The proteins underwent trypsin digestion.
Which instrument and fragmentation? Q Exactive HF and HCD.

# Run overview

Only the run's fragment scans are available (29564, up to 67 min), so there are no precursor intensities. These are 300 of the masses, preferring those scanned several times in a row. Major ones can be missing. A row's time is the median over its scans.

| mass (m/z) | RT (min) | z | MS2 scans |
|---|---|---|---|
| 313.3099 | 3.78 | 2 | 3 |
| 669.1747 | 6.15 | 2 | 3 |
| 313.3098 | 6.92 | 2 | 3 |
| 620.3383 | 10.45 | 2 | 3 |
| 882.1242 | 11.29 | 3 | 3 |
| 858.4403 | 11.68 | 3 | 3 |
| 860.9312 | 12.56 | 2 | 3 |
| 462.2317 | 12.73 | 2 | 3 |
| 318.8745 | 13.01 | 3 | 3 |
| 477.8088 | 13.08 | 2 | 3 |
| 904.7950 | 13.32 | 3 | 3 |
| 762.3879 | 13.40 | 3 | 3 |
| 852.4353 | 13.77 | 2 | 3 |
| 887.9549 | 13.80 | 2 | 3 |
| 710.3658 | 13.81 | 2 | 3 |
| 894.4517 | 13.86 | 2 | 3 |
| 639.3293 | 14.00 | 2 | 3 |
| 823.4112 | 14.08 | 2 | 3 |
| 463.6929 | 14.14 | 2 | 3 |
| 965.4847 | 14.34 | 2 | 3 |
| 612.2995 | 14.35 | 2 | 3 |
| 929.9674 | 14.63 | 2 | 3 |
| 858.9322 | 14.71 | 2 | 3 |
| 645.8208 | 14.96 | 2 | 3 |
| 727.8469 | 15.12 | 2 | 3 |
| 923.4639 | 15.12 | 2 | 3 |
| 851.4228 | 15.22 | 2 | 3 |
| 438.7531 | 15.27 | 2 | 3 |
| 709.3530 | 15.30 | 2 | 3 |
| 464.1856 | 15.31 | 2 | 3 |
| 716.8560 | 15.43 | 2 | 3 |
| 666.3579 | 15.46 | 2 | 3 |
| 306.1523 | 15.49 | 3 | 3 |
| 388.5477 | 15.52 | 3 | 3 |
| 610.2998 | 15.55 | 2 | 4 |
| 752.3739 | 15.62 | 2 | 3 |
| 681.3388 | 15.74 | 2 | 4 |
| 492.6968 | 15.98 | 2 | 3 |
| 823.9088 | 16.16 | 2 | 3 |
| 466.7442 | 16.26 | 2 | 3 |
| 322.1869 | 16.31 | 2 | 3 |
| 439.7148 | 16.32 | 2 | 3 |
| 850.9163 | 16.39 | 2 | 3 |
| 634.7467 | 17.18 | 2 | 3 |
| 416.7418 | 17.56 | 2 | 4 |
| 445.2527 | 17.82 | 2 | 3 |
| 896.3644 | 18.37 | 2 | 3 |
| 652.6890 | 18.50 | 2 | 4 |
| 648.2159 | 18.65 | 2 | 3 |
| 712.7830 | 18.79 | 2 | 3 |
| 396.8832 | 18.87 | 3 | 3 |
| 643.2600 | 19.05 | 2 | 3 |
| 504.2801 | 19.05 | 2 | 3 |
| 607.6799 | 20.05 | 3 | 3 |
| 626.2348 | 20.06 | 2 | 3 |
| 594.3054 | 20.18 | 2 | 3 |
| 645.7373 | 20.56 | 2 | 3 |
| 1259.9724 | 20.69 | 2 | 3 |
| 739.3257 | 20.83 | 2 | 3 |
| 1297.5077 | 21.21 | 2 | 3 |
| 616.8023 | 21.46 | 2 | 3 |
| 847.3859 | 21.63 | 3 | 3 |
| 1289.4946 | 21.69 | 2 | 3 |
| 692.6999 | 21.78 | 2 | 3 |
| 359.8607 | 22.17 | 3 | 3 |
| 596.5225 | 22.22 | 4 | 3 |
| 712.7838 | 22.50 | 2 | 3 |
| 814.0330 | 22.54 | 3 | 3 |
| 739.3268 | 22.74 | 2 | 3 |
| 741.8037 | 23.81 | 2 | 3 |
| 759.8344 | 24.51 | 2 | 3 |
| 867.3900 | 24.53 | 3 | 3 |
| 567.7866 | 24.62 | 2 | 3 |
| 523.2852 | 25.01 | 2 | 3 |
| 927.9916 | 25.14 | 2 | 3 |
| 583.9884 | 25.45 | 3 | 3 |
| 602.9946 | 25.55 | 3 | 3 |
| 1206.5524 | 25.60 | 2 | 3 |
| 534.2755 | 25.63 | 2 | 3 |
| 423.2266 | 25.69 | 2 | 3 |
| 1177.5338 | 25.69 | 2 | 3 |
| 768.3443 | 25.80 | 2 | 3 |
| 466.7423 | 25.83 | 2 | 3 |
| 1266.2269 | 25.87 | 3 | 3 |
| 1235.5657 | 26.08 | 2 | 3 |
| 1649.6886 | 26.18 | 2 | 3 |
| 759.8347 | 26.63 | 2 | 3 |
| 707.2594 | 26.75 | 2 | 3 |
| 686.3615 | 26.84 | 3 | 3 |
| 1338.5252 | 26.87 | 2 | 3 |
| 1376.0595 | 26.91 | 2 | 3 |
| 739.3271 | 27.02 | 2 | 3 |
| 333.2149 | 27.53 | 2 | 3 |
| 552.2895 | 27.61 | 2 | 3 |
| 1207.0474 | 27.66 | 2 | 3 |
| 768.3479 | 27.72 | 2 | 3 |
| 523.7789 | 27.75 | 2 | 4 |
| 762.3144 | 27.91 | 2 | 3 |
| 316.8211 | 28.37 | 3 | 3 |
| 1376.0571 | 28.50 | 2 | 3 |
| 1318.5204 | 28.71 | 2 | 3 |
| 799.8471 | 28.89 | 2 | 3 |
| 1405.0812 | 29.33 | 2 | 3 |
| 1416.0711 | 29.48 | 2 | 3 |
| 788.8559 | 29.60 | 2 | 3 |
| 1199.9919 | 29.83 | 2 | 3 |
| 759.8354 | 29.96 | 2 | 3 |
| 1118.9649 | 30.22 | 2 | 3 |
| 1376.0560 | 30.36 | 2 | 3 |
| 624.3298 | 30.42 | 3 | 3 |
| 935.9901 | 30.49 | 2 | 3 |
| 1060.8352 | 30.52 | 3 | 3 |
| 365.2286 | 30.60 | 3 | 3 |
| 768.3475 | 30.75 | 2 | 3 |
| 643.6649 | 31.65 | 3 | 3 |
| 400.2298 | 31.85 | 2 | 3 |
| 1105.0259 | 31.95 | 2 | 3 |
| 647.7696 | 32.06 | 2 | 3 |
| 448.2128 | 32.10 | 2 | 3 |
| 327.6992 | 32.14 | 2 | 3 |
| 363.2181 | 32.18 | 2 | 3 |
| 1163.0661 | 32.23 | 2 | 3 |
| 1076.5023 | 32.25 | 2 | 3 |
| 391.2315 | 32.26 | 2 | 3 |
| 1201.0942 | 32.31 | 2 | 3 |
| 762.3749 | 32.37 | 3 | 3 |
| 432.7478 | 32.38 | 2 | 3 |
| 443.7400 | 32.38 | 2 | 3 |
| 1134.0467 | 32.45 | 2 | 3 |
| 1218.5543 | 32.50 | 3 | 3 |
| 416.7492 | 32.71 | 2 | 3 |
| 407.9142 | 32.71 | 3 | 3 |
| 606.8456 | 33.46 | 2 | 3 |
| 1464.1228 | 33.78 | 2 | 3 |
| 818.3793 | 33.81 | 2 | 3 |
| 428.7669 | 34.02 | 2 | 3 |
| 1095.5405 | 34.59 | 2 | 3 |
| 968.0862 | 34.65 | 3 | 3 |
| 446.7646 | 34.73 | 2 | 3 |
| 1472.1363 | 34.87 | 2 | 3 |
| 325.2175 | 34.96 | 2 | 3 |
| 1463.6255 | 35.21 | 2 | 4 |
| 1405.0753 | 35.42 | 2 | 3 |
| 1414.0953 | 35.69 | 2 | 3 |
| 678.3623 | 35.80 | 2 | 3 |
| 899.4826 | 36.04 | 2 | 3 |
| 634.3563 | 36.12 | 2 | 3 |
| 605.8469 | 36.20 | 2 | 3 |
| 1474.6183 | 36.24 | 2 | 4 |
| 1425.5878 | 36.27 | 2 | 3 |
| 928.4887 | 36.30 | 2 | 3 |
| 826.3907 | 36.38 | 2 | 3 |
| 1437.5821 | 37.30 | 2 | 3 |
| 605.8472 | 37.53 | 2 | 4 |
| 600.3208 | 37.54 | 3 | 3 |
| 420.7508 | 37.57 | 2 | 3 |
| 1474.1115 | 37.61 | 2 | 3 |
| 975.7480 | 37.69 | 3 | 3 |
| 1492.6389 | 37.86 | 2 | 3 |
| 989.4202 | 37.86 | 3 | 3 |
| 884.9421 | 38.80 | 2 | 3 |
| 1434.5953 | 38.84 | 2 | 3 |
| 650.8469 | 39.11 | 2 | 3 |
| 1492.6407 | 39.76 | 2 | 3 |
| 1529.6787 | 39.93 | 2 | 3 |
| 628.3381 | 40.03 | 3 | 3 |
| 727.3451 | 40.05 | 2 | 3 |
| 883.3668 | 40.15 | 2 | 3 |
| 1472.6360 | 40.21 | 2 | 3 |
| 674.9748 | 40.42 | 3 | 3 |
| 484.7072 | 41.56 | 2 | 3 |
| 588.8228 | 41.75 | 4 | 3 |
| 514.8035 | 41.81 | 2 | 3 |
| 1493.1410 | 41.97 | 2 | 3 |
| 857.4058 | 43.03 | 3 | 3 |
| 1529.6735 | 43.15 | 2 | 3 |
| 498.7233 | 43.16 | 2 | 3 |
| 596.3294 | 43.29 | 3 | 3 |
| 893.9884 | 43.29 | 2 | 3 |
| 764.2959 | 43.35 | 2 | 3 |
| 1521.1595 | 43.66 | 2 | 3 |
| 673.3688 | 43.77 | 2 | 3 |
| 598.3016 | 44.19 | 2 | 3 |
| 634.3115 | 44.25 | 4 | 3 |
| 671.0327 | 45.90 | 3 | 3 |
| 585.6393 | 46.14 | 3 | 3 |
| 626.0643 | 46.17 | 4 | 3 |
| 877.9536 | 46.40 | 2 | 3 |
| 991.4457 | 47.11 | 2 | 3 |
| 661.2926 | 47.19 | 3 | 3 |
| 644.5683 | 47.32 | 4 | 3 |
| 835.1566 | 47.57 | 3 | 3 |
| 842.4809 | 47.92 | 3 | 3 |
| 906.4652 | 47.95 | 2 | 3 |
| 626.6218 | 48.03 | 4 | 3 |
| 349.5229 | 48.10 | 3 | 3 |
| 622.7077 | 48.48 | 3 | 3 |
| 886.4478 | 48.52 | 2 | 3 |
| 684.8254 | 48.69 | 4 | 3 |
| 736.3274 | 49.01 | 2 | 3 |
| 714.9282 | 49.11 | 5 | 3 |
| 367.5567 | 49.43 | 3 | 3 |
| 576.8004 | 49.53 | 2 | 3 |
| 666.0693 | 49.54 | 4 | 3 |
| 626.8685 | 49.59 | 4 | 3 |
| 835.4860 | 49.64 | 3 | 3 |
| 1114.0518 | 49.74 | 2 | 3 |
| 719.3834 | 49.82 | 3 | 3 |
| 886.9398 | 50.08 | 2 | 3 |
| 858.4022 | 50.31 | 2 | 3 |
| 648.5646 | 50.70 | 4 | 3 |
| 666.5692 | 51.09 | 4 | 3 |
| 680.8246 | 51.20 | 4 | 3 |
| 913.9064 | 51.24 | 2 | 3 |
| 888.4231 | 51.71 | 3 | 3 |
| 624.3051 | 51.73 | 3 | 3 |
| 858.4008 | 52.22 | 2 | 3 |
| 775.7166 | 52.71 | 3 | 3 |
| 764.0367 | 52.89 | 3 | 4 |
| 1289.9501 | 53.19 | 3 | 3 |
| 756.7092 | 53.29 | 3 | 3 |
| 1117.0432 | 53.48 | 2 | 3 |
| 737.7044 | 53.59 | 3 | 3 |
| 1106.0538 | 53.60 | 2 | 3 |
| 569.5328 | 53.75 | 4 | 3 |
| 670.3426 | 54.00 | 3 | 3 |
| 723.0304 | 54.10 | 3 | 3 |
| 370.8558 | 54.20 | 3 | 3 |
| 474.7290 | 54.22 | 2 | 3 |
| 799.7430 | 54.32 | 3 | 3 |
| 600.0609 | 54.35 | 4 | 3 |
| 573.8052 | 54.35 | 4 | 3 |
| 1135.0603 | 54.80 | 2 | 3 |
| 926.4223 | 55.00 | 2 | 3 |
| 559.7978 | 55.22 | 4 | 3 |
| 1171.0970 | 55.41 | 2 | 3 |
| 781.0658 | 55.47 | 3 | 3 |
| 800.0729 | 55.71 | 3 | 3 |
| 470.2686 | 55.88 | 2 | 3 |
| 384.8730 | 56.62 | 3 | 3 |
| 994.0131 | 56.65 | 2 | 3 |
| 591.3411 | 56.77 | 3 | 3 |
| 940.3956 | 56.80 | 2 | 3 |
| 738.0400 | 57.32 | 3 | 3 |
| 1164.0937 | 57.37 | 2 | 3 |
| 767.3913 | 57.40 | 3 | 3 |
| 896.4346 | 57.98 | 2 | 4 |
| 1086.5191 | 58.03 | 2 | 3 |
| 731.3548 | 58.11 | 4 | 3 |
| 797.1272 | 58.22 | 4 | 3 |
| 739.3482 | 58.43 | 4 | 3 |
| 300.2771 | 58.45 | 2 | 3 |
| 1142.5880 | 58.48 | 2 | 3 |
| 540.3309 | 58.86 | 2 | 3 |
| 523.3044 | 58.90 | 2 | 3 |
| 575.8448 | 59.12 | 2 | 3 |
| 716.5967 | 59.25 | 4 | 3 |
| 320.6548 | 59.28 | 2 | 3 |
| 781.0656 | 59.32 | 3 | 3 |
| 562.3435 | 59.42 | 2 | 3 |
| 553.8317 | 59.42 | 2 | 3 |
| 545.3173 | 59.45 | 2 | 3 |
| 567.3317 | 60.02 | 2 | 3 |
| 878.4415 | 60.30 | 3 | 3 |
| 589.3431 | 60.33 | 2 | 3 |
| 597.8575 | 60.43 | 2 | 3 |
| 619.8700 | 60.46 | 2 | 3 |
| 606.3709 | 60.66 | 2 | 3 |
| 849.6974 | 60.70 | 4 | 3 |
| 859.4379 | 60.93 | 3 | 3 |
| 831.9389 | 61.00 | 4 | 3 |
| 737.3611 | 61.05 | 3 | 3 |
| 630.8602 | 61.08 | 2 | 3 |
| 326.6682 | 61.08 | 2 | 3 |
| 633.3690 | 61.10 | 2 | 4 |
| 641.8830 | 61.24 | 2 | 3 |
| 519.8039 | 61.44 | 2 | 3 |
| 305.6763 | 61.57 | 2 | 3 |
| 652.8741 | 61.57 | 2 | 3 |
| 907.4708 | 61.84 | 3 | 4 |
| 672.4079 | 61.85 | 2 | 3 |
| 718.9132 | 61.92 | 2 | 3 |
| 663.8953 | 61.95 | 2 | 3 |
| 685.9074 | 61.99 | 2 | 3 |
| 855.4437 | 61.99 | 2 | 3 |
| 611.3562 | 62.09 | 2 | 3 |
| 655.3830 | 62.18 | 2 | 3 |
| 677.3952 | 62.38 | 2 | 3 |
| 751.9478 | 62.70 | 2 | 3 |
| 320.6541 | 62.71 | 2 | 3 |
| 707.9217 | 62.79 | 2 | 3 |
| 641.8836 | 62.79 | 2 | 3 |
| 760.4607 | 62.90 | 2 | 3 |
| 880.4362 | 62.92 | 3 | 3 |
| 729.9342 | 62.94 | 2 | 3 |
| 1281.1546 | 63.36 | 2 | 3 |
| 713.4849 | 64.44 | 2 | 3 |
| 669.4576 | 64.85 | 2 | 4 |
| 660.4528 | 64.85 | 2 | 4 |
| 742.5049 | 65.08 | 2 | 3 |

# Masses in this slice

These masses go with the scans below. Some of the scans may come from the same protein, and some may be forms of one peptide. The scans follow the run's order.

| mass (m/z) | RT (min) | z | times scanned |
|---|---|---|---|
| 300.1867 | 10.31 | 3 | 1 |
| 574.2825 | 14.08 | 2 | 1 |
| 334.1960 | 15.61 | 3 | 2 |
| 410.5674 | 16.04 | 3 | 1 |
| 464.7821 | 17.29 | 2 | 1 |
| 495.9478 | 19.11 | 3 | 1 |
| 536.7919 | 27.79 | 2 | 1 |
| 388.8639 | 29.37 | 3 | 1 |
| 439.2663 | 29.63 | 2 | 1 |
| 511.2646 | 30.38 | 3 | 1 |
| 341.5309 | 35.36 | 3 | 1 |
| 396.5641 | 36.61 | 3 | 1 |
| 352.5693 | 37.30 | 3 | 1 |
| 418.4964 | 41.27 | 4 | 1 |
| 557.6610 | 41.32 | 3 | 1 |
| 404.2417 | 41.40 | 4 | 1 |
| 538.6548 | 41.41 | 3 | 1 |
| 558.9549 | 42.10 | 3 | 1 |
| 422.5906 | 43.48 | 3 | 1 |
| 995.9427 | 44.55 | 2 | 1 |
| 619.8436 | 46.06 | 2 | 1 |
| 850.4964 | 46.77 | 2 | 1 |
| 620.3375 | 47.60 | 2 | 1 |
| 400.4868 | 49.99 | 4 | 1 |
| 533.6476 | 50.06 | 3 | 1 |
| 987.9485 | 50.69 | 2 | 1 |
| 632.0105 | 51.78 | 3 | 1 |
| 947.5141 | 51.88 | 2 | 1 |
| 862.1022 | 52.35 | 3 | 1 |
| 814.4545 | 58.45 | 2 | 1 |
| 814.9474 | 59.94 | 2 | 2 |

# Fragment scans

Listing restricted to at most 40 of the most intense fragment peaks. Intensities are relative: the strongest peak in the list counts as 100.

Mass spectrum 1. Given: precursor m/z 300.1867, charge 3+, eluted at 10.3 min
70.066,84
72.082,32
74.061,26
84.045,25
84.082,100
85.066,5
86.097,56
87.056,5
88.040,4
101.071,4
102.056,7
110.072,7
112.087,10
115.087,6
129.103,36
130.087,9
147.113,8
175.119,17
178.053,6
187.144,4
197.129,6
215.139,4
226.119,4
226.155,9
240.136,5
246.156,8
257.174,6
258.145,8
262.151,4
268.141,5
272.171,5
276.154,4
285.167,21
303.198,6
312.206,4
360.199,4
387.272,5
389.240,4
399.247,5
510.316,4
Annotation:
mz,ion
70.066,P immonium
74.061,y1^2+
84.045,E-H2O immonium
84.082,K-NH3 immonium
86.097,L/I immonium
101.071,Q immonium
102.056,E immonium
112.087,R-NH3 immonium
129.103,y1-H2O
130.087,y1-NH3
147.113,y1
226.119,internal QP
226.155,internal PK
257.174,a2
258.145,y2-H2O
268.141,b2-NH3
276.154,y2
285.167,b2
303.198,b5-H2O^2+
312.206,b5^2+
389.240,y3
510.316,b4
Candidate sequences: {"RQPKLEK": 0.95}

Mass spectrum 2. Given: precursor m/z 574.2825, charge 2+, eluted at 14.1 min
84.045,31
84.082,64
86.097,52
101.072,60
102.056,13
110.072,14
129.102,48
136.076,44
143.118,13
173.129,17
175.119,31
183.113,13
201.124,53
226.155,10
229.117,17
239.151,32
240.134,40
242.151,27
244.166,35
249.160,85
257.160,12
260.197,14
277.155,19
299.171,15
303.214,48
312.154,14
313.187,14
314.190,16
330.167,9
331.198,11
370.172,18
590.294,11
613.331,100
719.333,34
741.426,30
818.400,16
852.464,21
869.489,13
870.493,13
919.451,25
Annotation:
mz,ion
84.045,E-H2O immonium
84.082,K-NH3 immonium
102.056,a1
175.119,y1
201.124,a2
229.117,b2
303.214,y2
312.154,b3-H2O
330.167,b3
590.294,y5
719.333,y6
818.400,y7
919.451,y8
Candidate sequences: {"EVTVEDGDKR": 0.99}

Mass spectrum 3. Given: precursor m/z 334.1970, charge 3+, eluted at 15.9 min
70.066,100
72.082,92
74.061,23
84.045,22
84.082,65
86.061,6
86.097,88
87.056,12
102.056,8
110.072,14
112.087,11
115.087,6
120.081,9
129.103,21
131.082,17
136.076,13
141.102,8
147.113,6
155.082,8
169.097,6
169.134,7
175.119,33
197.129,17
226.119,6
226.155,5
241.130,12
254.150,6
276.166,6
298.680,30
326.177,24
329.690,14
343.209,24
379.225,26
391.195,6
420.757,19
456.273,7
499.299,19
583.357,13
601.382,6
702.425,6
Annotation:
mz,ion
70.066,P immonium
74.061,T immonium
86.097,L/I immonium
112.087,R-NH3 immonium
131.082,a2
175.119,y1
276.166,y2
420.757,y7^2+
456.273,y8^2+
583.357,y5
Candidate sequences: {"SATRPPLTR via the M+2 peak": 0.85}

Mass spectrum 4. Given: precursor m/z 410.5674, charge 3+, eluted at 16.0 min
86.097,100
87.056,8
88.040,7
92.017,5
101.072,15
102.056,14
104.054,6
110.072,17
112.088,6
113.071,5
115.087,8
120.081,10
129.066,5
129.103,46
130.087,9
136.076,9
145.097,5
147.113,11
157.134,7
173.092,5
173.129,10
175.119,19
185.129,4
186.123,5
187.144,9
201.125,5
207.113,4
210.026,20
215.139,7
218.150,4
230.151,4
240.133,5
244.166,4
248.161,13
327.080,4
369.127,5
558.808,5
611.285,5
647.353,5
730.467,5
Annotation:
mz,ion
86.097,L/I immonium
88.040,D immonium
102.056,E immonium
112.088,R-NH3 immonium
129.103,y1-H2O
130.087,y1-NH3
147.113,y1
157.134,a2
185.129,b2
558.808,y10^2+
730.467,y6
Candidate sequences: {"LAADEGKLERK": 0.90}

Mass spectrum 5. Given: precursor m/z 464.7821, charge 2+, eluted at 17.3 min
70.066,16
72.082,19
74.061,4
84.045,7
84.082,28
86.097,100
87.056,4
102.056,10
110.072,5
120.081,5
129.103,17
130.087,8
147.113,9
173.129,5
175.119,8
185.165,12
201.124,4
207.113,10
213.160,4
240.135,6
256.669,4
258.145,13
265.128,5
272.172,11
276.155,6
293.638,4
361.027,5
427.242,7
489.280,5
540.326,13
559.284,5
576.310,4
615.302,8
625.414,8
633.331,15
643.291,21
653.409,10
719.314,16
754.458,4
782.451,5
Annotation:
mz,ion
72.082,V immonium
84.045,E-H2O immonium
84.082,K-NH3 immonium
86.097,L/I immonium
87.056,N immonium
102.056,E immonium
129.103,y1-H2O
130.087,y1-NH3
147.113,y1
185.165,internal VI-CO
213.160,internal VI
258.145,y2-H2O
276.155,y2
427.242,b4
540.326,b5
625.414,a6
653.409,b6
754.458,a7
782.451,b7
Candidate sequences: {"GRNVIIEK": 0.98}

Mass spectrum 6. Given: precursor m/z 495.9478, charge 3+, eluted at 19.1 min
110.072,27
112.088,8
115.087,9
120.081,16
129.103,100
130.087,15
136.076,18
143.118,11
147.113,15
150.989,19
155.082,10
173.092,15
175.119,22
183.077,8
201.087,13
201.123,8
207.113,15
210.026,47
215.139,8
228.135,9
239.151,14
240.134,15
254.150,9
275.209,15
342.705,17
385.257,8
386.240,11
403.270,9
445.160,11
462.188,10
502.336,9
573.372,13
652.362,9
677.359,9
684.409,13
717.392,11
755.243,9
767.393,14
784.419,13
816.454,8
Annotation:
mz,ion
129.103,y1-H2O
130.087,y1-NH3
147.113,y1
173.092,a2
183.077,b2-H2O
201.087,b2
275.209,y2
342.705,y6-NH3^2+
385.257,y3-H2O
386.240,y3-NH3
403.270,y3
502.336,y4
573.372,y5
652.362,b6-H2O
684.409,y6-NH3
767.393,b7-H2O
816.454,y7
Candidate sequences: {"EAVKLEDQAVQKK": 0.99}

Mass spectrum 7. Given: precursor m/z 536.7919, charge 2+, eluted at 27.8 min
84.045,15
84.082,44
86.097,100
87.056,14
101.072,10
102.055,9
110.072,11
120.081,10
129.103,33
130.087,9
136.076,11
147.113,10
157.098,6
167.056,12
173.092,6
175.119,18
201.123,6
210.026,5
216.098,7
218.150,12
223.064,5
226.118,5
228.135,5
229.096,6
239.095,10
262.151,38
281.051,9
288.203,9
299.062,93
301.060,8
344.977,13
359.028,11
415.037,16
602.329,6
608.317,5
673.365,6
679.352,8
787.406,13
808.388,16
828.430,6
Annotation:
mz,ion
86.097,L/I immonium
87.056,N immonium
173.092,b2
175.119,y1
602.329,y6
673.365,y7
787.406,y8
Candidate sequences: {"TAINADVAAAR": 0.99}

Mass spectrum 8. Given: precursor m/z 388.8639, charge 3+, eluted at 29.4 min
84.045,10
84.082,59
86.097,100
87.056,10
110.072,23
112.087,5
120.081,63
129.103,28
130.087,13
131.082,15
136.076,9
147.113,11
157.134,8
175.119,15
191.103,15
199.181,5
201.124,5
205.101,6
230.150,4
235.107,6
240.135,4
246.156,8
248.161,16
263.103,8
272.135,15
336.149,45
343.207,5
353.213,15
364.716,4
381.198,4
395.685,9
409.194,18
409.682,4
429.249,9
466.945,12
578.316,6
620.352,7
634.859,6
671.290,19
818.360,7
Annotation:
mz,ion
84.082,K-NH3 immonium
110.072,H immonium
112.087,R-NH3 immonium
120.081,F immonium
129.103,y1-H2O
130.087,y1-NH3
147.113,y1
205.101,b3^2+
230.150,y2-H2O
248.161,y2
272.135,b2
336.149,b5^2+
381.198,a3
409.194,b3
409.682,b6^2+
671.290,b5
818.360,b6
Candidate sequences: {"RDHFDFVTK": 0.99}

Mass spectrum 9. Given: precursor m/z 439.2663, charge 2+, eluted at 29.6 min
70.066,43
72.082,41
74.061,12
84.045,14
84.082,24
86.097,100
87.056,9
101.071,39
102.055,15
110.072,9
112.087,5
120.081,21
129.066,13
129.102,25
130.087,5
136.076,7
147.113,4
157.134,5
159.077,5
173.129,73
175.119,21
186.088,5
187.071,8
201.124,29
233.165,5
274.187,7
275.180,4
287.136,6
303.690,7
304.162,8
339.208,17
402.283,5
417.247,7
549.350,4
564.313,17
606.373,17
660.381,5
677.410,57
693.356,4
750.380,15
Annotation:
mz,ion
72.082,V immonium
84.082,K-NH3 immonium
86.097,L/I immonium
101.071,internal AG-CO
112.087,R-NH3 immonium
120.081,F immonium
129.066,internal AG
173.129,a2
175.119,y1
201.124,b2
274.187,y2
275.180,y4^2+
303.690,y5^2+
339.208,y6^2+
402.283,y3
549.350,y4
606.373,y5
660.381,y6-NH3
677.410,y6
Candidate sequences: {"SIAGFKVR": 0.99}

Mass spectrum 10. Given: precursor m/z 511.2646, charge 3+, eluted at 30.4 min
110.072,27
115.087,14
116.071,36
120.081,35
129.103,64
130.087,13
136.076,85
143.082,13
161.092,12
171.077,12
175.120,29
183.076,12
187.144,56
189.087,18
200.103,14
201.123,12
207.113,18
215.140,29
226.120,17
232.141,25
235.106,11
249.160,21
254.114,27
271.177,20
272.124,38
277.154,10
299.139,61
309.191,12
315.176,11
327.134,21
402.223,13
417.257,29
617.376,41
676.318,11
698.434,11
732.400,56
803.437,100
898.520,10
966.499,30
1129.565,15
Annotation:
mz,ion
120.081,F immonium
175.120,y1
183.076,b2-NH3
200.103,b2
698.434,y6
898.520,y8
1129.565,b11-NH3
Candidate sequences: {"AQFASEAELKANPR": 0.90}

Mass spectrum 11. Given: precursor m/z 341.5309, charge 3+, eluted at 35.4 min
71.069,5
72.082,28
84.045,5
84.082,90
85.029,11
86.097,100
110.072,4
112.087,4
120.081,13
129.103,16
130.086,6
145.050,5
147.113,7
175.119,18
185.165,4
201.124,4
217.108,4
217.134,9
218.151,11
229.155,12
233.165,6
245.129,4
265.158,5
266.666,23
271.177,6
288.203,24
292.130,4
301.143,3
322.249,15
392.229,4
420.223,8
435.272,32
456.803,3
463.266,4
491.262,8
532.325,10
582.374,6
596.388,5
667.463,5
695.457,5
Annotation:
mz,ion
84.082,K-NH3 immonium
86.097,L/I immonium
112.087,R-NH3 immonium
120.081,F immonium
175.119,y1
217.134,internal PF-CO
245.129,internal PF
266.666,y4^2+
271.177,y2-NH3
288.203,y2
292.130,internal YAG
392.229,a4
420.223,b4
435.272,y3
463.266,a5
491.262,b5
532.325,y4
Candidate sequences: {"KYAGAPFLR": 0.99}

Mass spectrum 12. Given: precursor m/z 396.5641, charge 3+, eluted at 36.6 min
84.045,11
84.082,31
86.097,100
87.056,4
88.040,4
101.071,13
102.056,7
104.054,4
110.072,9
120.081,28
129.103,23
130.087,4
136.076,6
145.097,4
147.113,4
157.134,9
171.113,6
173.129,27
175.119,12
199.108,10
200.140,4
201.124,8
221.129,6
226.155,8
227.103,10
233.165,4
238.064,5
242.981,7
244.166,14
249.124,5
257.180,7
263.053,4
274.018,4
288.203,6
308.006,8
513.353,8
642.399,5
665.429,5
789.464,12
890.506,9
Annotation:
mz,ion
84.045,E-H2O immonium
84.082,K-NH3 immonium
86.097,L/I immonium
102.056,E immonium
120.081,F immonium
171.113,internal PT-CO
173.129,a2
175.119,y1
199.108,internal PT
200.140,y3-NH3^2+
201.124,b2
221.129,internal TF-CO
226.155,internal PK
227.103,internal EP
249.124,internal TF
257.180,y4^2+
288.203,y2
513.353,y4
642.399,y5
789.464,y6
890.506,y7
Candidate sequences: {"TVPTFEPKIR": 0.99}

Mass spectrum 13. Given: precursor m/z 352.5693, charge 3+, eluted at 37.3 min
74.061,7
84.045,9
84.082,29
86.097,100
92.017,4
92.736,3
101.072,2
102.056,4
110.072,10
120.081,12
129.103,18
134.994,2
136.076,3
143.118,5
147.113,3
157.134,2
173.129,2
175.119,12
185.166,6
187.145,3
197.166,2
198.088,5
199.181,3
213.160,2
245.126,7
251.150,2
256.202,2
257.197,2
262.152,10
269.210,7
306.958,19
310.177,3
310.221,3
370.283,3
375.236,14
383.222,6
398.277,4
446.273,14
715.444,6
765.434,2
Annotation:
mz,ion
84.082,K-NH3 immonium
86.097,L/I immonium
175.119,y1
185.166,a2
213.160,b2
245.126,y2-NH3
262.152,y2
370.283,a4
375.236,y3
398.277,b4
446.273,y4
715.444,y7
Candidate sequences: {"VLKGVIALSR": 0.99}

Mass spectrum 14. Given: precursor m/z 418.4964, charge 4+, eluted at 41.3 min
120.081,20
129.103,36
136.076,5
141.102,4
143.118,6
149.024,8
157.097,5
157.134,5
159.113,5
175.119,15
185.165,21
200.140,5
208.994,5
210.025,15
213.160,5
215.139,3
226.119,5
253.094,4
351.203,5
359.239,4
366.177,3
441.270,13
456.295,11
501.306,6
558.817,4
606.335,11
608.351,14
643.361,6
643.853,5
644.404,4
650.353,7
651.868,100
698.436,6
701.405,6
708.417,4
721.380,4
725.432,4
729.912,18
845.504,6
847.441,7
Annotation:
mz,ion
120.081,F immonium
129.103,internal VG-CO
157.097,internal VG
175.119,y1
185.165,a2
213.160,b2
351.203,y12^4+
359.239,y3
456.295,y4
501.306,y8^2+
558.817,y9^2+
608.351,b11^2+
643.361,y11-NH3^2+
651.868,y11^2+
698.436,y6
701.405,y12^2+
729.912,y13^2+
845.504,y7
Candidate sequences: {"LVGVSVDRFGK(+57.02)PALR": 0.75}

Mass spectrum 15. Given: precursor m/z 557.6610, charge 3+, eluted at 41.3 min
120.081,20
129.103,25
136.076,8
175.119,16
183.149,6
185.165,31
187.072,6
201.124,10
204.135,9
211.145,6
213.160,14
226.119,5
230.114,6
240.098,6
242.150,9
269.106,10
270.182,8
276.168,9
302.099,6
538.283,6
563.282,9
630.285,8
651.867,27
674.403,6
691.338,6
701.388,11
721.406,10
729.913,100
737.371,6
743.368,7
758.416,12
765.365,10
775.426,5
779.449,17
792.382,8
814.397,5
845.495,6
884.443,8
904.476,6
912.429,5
Annotation:
mz,ion
120.081,F immonium
175.119,y1
185.165,a2
213.160,b2
270.182,b3
651.867,y11^2+
721.406,y13-NH3^2+
729.913,y13^2+
779.449,y14^2+
845.495,y7
Candidate sequences: {"LVGVSVDRFGK(+57.02)PALR": 0.35}

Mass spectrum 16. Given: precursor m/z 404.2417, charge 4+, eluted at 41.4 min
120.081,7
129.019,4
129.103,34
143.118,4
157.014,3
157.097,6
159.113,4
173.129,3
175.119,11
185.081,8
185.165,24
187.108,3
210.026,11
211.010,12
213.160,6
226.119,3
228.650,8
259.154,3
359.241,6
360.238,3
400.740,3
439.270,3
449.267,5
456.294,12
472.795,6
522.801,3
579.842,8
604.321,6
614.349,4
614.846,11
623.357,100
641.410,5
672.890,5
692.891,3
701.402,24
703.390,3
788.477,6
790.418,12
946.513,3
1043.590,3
Annotation:
mz,ion
120.081,F immonium
129.103,internal VG-CO
157.097,internal VG
159.113,internal VS-CO
175.119,y1
185.165,a2
187.108,internal VS
213.160,b2
228.650,y4^2+
359.241,y3
439.270,y4-NH3
456.294,y4
472.795,y8^2+
614.349,y11-H2O^2+
614.846,y11-NH3^2+
623.357,y11^2+
641.410,y6
672.890,y12^2+
692.891,y13-NH3^2+
701.402,y13^2+
788.477,y7
Candidate sequences: {"LVGVSVDRFGKPALR": 0.99}

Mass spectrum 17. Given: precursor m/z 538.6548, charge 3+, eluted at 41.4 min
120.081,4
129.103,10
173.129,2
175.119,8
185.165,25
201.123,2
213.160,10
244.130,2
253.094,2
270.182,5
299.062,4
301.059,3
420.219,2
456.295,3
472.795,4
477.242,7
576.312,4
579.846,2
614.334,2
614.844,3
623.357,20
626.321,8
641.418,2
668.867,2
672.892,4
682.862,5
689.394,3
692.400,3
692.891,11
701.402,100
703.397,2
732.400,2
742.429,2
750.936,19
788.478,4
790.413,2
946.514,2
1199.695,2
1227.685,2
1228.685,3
Same neutral mass as scan 16, at another charge and at about the same time. Shared peaks include that scan's b2, y1, y4, y7, y8^2+, y11^2+, y12^2+ and y13^2+.
Annotation:
mz,ion
120.081,F immonium
175.119,y1
185.165,a2
213.160,b2
244.130,internal GVS
270.182,b3
456.295,y4
472.795,y8^2+
614.844,y11-NH3^2+
623.357,y11^2+
672.892,y12^2+
692.400,y13-H2O^2+
692.891,y13-NH3^2+
701.402,y13^2+
742.429,y14-NH3^2+
750.936,y14^2+
788.478,y7
1228.685,y11-NH3
Candidate sequences: {"LVGVSVDRFGKPALR": 0.99}
Probably mixed in: DAKLDKSQIHDIVLVGGSTR (4+, m/z 538.80): y4 420.219, y5 477.242, y6 576.312, y7 689.394

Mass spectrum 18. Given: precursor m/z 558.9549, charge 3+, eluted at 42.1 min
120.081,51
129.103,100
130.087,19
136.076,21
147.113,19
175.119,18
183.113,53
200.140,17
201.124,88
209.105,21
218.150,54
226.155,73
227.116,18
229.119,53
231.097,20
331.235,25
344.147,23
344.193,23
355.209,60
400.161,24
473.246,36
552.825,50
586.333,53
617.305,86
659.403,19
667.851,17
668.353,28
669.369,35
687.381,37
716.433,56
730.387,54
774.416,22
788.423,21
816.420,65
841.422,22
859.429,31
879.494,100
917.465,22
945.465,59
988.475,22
Annotation:
mz,ion
120.081,F immonium
129.103,y1-H2O
130.087,y1-NH3
147.113,y1
200.140,y2-H2O
201.124,y2-NH3
209.105,internal HA
218.150,y2
227.116,b2-NH3
231.097,internal TE
344.193,b6^2+
355.209,y3
400.161,internal FDH
473.246,b4
586.333,b5
617.305,y5
669.369,b6-H2O
687.381,b6
730.387,y6
788.423,a7
816.420,b7
841.422,y7-H2O
859.429,y7
917.465,a8
945.465,b8
988.475,y8
Candidate sequences: {"SRTQLTEEIFDHAK": 0.99}

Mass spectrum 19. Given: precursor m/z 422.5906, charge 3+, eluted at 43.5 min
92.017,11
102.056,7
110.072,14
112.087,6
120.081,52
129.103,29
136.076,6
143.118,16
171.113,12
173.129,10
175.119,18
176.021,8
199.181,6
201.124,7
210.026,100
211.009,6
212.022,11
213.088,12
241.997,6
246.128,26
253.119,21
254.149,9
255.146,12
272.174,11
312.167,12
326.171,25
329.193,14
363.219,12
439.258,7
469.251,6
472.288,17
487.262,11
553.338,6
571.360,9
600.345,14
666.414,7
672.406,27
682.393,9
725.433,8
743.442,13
Annotation:
mz,ion
112.087,R-NH3 immonium
175.119,y1
312.167,y3-NH3
329.193,y3
469.251,y5-H2O
487.262,y5
553.338,b5
600.345,y6
666.414,b6
Candidate sequences: {"KVPDILIGTPGR": 0.90}

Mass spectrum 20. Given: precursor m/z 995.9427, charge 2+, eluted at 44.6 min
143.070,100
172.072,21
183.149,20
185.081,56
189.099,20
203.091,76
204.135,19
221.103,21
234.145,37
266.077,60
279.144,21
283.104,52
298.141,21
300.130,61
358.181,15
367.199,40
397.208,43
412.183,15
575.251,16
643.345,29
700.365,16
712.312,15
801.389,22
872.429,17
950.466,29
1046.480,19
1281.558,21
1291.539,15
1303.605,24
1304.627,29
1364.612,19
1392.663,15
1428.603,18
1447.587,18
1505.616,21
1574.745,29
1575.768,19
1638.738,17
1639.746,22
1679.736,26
Annotation:
mz,ion
204.135,y2
367.199,y3
700.365,y6
712.312,b6
1291.539,b11
1392.663,y12
1639.746,y14-H2O
Candidate sequences: {"M(+15.99)DAHQLTEEGYYGIYGK": 0.90}

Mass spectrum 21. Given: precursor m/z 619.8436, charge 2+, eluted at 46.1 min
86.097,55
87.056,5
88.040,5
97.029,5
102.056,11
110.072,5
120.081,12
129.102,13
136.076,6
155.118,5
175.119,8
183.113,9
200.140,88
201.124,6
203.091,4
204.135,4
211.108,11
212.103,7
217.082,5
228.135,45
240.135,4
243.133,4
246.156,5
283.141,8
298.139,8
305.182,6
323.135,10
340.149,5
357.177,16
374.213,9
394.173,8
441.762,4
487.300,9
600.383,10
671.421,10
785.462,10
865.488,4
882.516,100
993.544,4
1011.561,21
Annotation:
mz,ion
86.097,L/I immonium
87.056,a1
102.056,E immonium
175.119,y1
200.140,a2
211.108,b2-NH3
212.103,internal PN
228.135,b2
243.133,internal IE
246.156,y2
283.141,internal PNA
340.149,b3-NH3
357.177,b3
374.213,y3
441.762,y8^2+
487.300,y4
600.383,y5
671.421,y6
785.462,y7
882.516,y8
993.544,b9
1011.561,y9
Candidate sequences: {"NIEPNALLQAR": 0.99}

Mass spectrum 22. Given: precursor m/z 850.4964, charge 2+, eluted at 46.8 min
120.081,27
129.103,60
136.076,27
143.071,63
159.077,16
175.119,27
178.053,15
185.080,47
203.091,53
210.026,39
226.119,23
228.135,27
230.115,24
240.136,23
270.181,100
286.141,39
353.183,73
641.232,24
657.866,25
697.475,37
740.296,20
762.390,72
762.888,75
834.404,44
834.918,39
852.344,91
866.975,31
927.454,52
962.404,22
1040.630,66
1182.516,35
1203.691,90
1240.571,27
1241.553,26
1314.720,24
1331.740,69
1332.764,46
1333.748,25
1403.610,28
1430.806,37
Annotation:
mz,ion
129.103,a2
136.076,Y immonium
175.119,y1
270.181,b3
657.866,y12-NH3^2+
697.475,y6
1040.630,y10
1203.691,y11
1314.720,y12-NH3
1331.740,y12
1430.806,y13
Candidate sequences: {"GVIVQYGGQTPLKLAR": 0.90}

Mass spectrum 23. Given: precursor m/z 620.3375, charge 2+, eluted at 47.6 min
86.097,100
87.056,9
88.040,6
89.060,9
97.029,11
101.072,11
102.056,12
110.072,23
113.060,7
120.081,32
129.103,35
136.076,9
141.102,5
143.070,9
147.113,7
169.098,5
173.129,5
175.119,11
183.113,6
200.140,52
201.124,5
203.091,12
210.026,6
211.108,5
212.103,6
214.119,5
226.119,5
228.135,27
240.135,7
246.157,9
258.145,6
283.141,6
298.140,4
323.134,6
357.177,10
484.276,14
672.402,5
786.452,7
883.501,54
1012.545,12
Compared with scan 21, the neutral mass is about 0.99 Da heavier. The peaks in common include scan 21's b2, b3, y1 and y2. Shifted by that mass: that scan's y6 to 672.402, y7 to 786.452, y8 to 883.501, y9 to 1012.545.
Annotation:
mz,ion
86.097,L/I immonium
87.056,a1
102.056,E immonium
175.119,y1
200.140,a2
211.108,b2-NH3
212.103,internal PN
228.135,b2
246.157,y2
283.141,internal PNA
357.177,b3
672.402,y6
786.452,y7
883.501,y8
1012.545,y9
Candidate sequences: {"NIEPNALLQ(+0.98)AR": 0.90, "NIEPN(+0.98)ALLQAR": 0.05}

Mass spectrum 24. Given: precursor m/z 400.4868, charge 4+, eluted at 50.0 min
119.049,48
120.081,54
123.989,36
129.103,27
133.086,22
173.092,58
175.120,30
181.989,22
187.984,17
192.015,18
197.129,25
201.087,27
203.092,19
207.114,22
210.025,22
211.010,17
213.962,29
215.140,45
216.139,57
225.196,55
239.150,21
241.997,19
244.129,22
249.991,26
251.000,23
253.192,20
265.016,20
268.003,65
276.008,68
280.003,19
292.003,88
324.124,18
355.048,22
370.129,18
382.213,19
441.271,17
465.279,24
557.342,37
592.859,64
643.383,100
Annotation:
mz,ion
173.092,a2
175.120,y1
201.087,b2
244.129,internal TAA
465.279,y7^2+
557.342,y9^2+
592.859,y10^2+
643.383,y11^2+
Candidate sequences: {"AEITAALVKELRER": 0.90}

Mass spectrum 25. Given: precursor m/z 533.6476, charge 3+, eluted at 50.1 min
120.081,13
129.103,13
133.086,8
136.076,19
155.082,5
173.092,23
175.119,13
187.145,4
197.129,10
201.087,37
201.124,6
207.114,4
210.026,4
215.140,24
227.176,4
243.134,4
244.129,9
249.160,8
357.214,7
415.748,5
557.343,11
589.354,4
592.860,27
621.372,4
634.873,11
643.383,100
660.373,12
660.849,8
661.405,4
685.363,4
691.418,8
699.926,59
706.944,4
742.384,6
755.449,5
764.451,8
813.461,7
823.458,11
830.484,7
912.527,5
The same neutral mass as scan 24, at another charge and at about the same time. Shared peaks include scan 24's b2, y1, y9^2+, y10^2+ and y11^2+.
Annotation:
mz,ion
173.092,a2
175.119,y1
187.145,internal IT-CO
197.129,internal IT-H2O
201.087,b2
215.140,internal IT
243.134,internal EI
244.129,internal TAA
357.214,internal VKE
415.748,y6^2+
557.343,y9^2+
592.860,y10^2+
634.873,y11-NH3^2+
643.383,y11^2+
685.363,y5-NH3
691.418,y12-NH3^2+
699.926,y12^2+
755.449,y13-H2O^2+
764.451,y13^2+
813.461,y6-NH3
830.484,y6
912.527,y7-NH3
Candidate sequences: {"AEITAALVKELRER": 0.99}

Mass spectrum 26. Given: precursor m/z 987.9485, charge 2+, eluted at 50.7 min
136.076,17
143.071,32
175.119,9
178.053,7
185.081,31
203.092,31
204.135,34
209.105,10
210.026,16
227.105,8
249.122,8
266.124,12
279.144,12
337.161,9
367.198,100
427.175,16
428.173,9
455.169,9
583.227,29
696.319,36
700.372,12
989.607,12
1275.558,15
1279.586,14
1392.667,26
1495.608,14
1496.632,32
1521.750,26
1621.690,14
Compared with scan 20, the neutral mass is about 15.99 Da lighter. Recurring here: that scan's y2, y3, y6 and y12. Moved by the same mass: scan 20's b6 to 696.319.
Annotation:
mz,ion
136.076,Y immonium
204.135,y2
209.105,internal AH
266.124,internal HQ
337.161,internal AHQ
367.198,y3
427.175,a4
455.169,b4
583.227,b5
696.319,b6
700.372,y6
1279.586,y11
1392.667,y12
1495.608,b13
Candidate sequences: {"MDAHQLTEEGYYGIYGK": 0.90}

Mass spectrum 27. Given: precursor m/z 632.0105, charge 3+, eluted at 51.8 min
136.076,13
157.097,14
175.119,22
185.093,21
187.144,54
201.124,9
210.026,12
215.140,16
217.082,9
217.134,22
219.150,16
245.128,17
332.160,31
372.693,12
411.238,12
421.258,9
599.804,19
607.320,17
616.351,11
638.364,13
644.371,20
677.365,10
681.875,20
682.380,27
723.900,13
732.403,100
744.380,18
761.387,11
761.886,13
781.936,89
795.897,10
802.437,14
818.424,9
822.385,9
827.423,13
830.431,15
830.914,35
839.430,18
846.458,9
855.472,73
Annotation:
mz,ion
157.097,a2
175.119,y1
185.093,b2
201.124,internal VT
217.134,internal PF-CO
245.128,internal PF
332.160,b3
638.364,y12^2+
644.371,y6
681.875,y13^2+
682.380,y13^2+ isotope
723.900,y14-NH3^2+
732.403,y14^2+
781.936,y15^2+
802.437,y8
846.458,y16-H2O^2+
855.472,y16^2+
Candidate sequences: {"SPFVTSGLRFGTPAVTTR": 0.90}

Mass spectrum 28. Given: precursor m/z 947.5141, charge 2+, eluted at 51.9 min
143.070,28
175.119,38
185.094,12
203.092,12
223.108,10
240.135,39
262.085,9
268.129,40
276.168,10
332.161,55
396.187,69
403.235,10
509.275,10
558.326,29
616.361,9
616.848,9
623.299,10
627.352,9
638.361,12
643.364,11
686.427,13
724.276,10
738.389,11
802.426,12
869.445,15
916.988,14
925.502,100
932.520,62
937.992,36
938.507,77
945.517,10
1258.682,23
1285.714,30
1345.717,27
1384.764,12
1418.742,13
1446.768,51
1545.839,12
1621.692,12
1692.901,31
The same neutral mass as scan 27, in a different charge state and at about the same time. The peaks in common include scan 27's b2, b3, y1 and y12^2+.
Annotation:
mz,ion
175.119,y1
185.094,b2
276.168,y2
332.161,b3
627.352,y6-NH3
638.361,y12^2+
938.507,p-H2O^2+
945.517,b9
1258.682,y12-NH3
1345.717,y13-NH3
1418.742,b14
1446.768,y14-NH3
1545.839,y15-NH3
1692.901,y16-NH3
Candidate sequences: {"SPFVTSGLRFGTPAVTTR": 0.90}

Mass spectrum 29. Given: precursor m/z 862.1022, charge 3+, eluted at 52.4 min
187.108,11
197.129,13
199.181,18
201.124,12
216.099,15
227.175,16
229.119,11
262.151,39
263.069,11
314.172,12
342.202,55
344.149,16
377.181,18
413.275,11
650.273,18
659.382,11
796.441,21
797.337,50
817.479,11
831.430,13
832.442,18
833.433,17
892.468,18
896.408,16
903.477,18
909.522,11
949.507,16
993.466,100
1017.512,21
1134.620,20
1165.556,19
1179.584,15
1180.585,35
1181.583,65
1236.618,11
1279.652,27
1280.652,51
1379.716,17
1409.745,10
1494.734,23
Annotation:
mz,ion
201.124,b2
262.151,y2
377.181,y3
650.273,y6
797.337,y7
896.408,y8
993.466,y9
1165.556,y11
Candidate sequences: {"ISNTVLKVGDQYTTAPVFASDDSR": 0.90}

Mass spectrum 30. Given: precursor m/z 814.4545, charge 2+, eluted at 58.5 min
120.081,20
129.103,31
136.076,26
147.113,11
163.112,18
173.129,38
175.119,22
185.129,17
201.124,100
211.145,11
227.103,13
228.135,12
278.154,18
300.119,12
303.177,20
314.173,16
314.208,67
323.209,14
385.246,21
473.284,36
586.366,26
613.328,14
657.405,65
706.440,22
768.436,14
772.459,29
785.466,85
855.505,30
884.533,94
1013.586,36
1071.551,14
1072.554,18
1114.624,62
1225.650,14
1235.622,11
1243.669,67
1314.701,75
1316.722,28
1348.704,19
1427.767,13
Annotation:
mz,ion
173.129,a2
175.119,y1
185.129,internal LA
201.124,b2
228.135,internal VQ
303.177,y3
314.173,internal LAE
314.208,b3
385.246,b4
473.284,y5
586.366,y6
613.328,y12-H2O^2+
657.405,y7
768.436,y8-NH3
785.466,y8
884.533,y9
1013.586,y10
1114.624,y11
1225.650,y12-H2O
1243.669,y12
1314.701,y13
Candidate sequences: {"SLLAETEVQAIGLGAR": 0.99}

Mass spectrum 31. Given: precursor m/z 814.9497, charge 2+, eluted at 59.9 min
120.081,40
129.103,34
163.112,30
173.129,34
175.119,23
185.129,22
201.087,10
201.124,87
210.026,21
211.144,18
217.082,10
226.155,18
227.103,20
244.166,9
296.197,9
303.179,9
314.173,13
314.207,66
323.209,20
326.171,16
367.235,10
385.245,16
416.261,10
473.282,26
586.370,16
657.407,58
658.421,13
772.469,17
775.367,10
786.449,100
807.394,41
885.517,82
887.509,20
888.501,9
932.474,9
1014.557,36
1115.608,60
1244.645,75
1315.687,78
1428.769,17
Compared with scan 30, the neutral mass is about 0.99 Da heavier. The peaks in common include scan 30's b2, b3, b4, y1, y3, y5, y6 and y7. Moved by the same mass: that scan's y8 to 786.449, y9 to 885.517, y10 to 1014.557, y11 to 1115.608, y12 to 1244.645.
Annotation:
mz,ion
173.129,a2
175.119,y1
185.129,internal LA
201.087,internal AE
201.124,b2
296.197,b3-H2O
303.179,y3
314.173,internal LAE
314.207,b3
367.235,b4-H2O
385.245,b4
416.261,y4
473.282,y5
586.370,y6
657.407,y7
786.449,y8
885.517,y9
1014.557,y10
1115.608,y11
1244.645,y12
1315.687,y13
1428.769,y14
Candidate sequences: {"SLLAETEVQ(+0.98)AIGLGAR": 0.99}

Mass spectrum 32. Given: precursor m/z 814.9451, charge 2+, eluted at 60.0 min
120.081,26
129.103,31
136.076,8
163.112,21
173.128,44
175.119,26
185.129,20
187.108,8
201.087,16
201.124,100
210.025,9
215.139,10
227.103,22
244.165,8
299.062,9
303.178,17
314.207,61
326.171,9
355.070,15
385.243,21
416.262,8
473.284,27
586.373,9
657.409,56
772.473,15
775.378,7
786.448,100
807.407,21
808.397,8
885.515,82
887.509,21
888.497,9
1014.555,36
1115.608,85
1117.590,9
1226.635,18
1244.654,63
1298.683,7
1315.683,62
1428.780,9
Same precursor as scan 31 and at about the same time. Shared peaks include scan 31's y7, y8, y9, y10, y11, y12, y13 and y14.
Annotation:
mz,ion
173.128,a2
175.119,y1
185.129,internal LA
201.087,internal AE
201.124,b2
303.178,y3
314.207,b3
385.243,b4
416.262,y4
473.284,y5
586.373,y6
657.409,y7
786.448,y8
885.515,y9
1014.555,y10
1115.608,y11
1226.635,y12-H2O
1244.654,y12
1315.683,y13
1428.780,y14
Candidate sequences: {"SLLAETEVQ(+0.98)AIGLGAR": 0.99}

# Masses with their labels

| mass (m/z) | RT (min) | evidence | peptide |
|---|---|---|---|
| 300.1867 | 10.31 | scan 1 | RQPKLEK |
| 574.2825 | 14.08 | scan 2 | EVTVEDGDKR |
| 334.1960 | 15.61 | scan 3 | SATRPPLTR via the M+2 peak |
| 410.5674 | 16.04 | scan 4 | LAADEGKLERK |
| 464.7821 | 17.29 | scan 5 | GRNVIIEK |
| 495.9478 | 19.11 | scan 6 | EAVKLEDQAVQKK |
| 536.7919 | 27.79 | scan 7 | TAINADVAAAR |
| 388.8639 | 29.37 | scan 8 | RDHFDFVTK |
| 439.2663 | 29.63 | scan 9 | SIAGFKVR |
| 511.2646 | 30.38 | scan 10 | AQFASEAELKANPR |
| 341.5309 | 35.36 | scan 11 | KYAGAPFLR |
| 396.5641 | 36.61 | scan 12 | TVPTFEPKIR |
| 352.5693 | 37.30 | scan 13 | VLKGVIALSR |
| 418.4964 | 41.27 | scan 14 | LVGVSVDRFGK(+57.02)PALR (uncertain) |
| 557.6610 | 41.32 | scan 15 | LVGVSVDRFGK(+57.02)PALR (only a guess) |
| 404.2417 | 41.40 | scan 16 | LVGVSVDRFGKPALR |
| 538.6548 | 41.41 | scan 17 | LVGVSVDRFGKPALR |
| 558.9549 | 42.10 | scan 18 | SRTQLTEEIFDHAK |
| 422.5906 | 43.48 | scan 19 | KVPDILIGTPGR |
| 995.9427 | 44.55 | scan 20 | M(+15.99)DAHQLTEEGYYGIYGK |
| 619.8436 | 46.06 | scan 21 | NIEPNALLQAR |
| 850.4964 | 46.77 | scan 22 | GVIVQYGGQTPLKLAR |
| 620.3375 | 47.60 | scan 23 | NIEPNALLQ(+0.98)AR (site uncertain) |
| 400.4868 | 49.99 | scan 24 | AEITAALVKELRER |
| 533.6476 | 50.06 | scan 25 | AEITAALVKELRER |
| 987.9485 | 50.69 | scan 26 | MDAHQLTEEGYYGIYGK |
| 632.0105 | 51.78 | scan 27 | SPFVTSGLRFGTPAVTTR |
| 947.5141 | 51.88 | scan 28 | SPFVTSGLRFGTPAVTTR |
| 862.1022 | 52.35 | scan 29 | ISNTVLKVGDQYTTAPVFASDDSR |
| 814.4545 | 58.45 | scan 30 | SLLAETEVQAIGLGAR |
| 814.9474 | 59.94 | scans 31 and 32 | SLLAETEVQ(+0.98)AIGLGAR |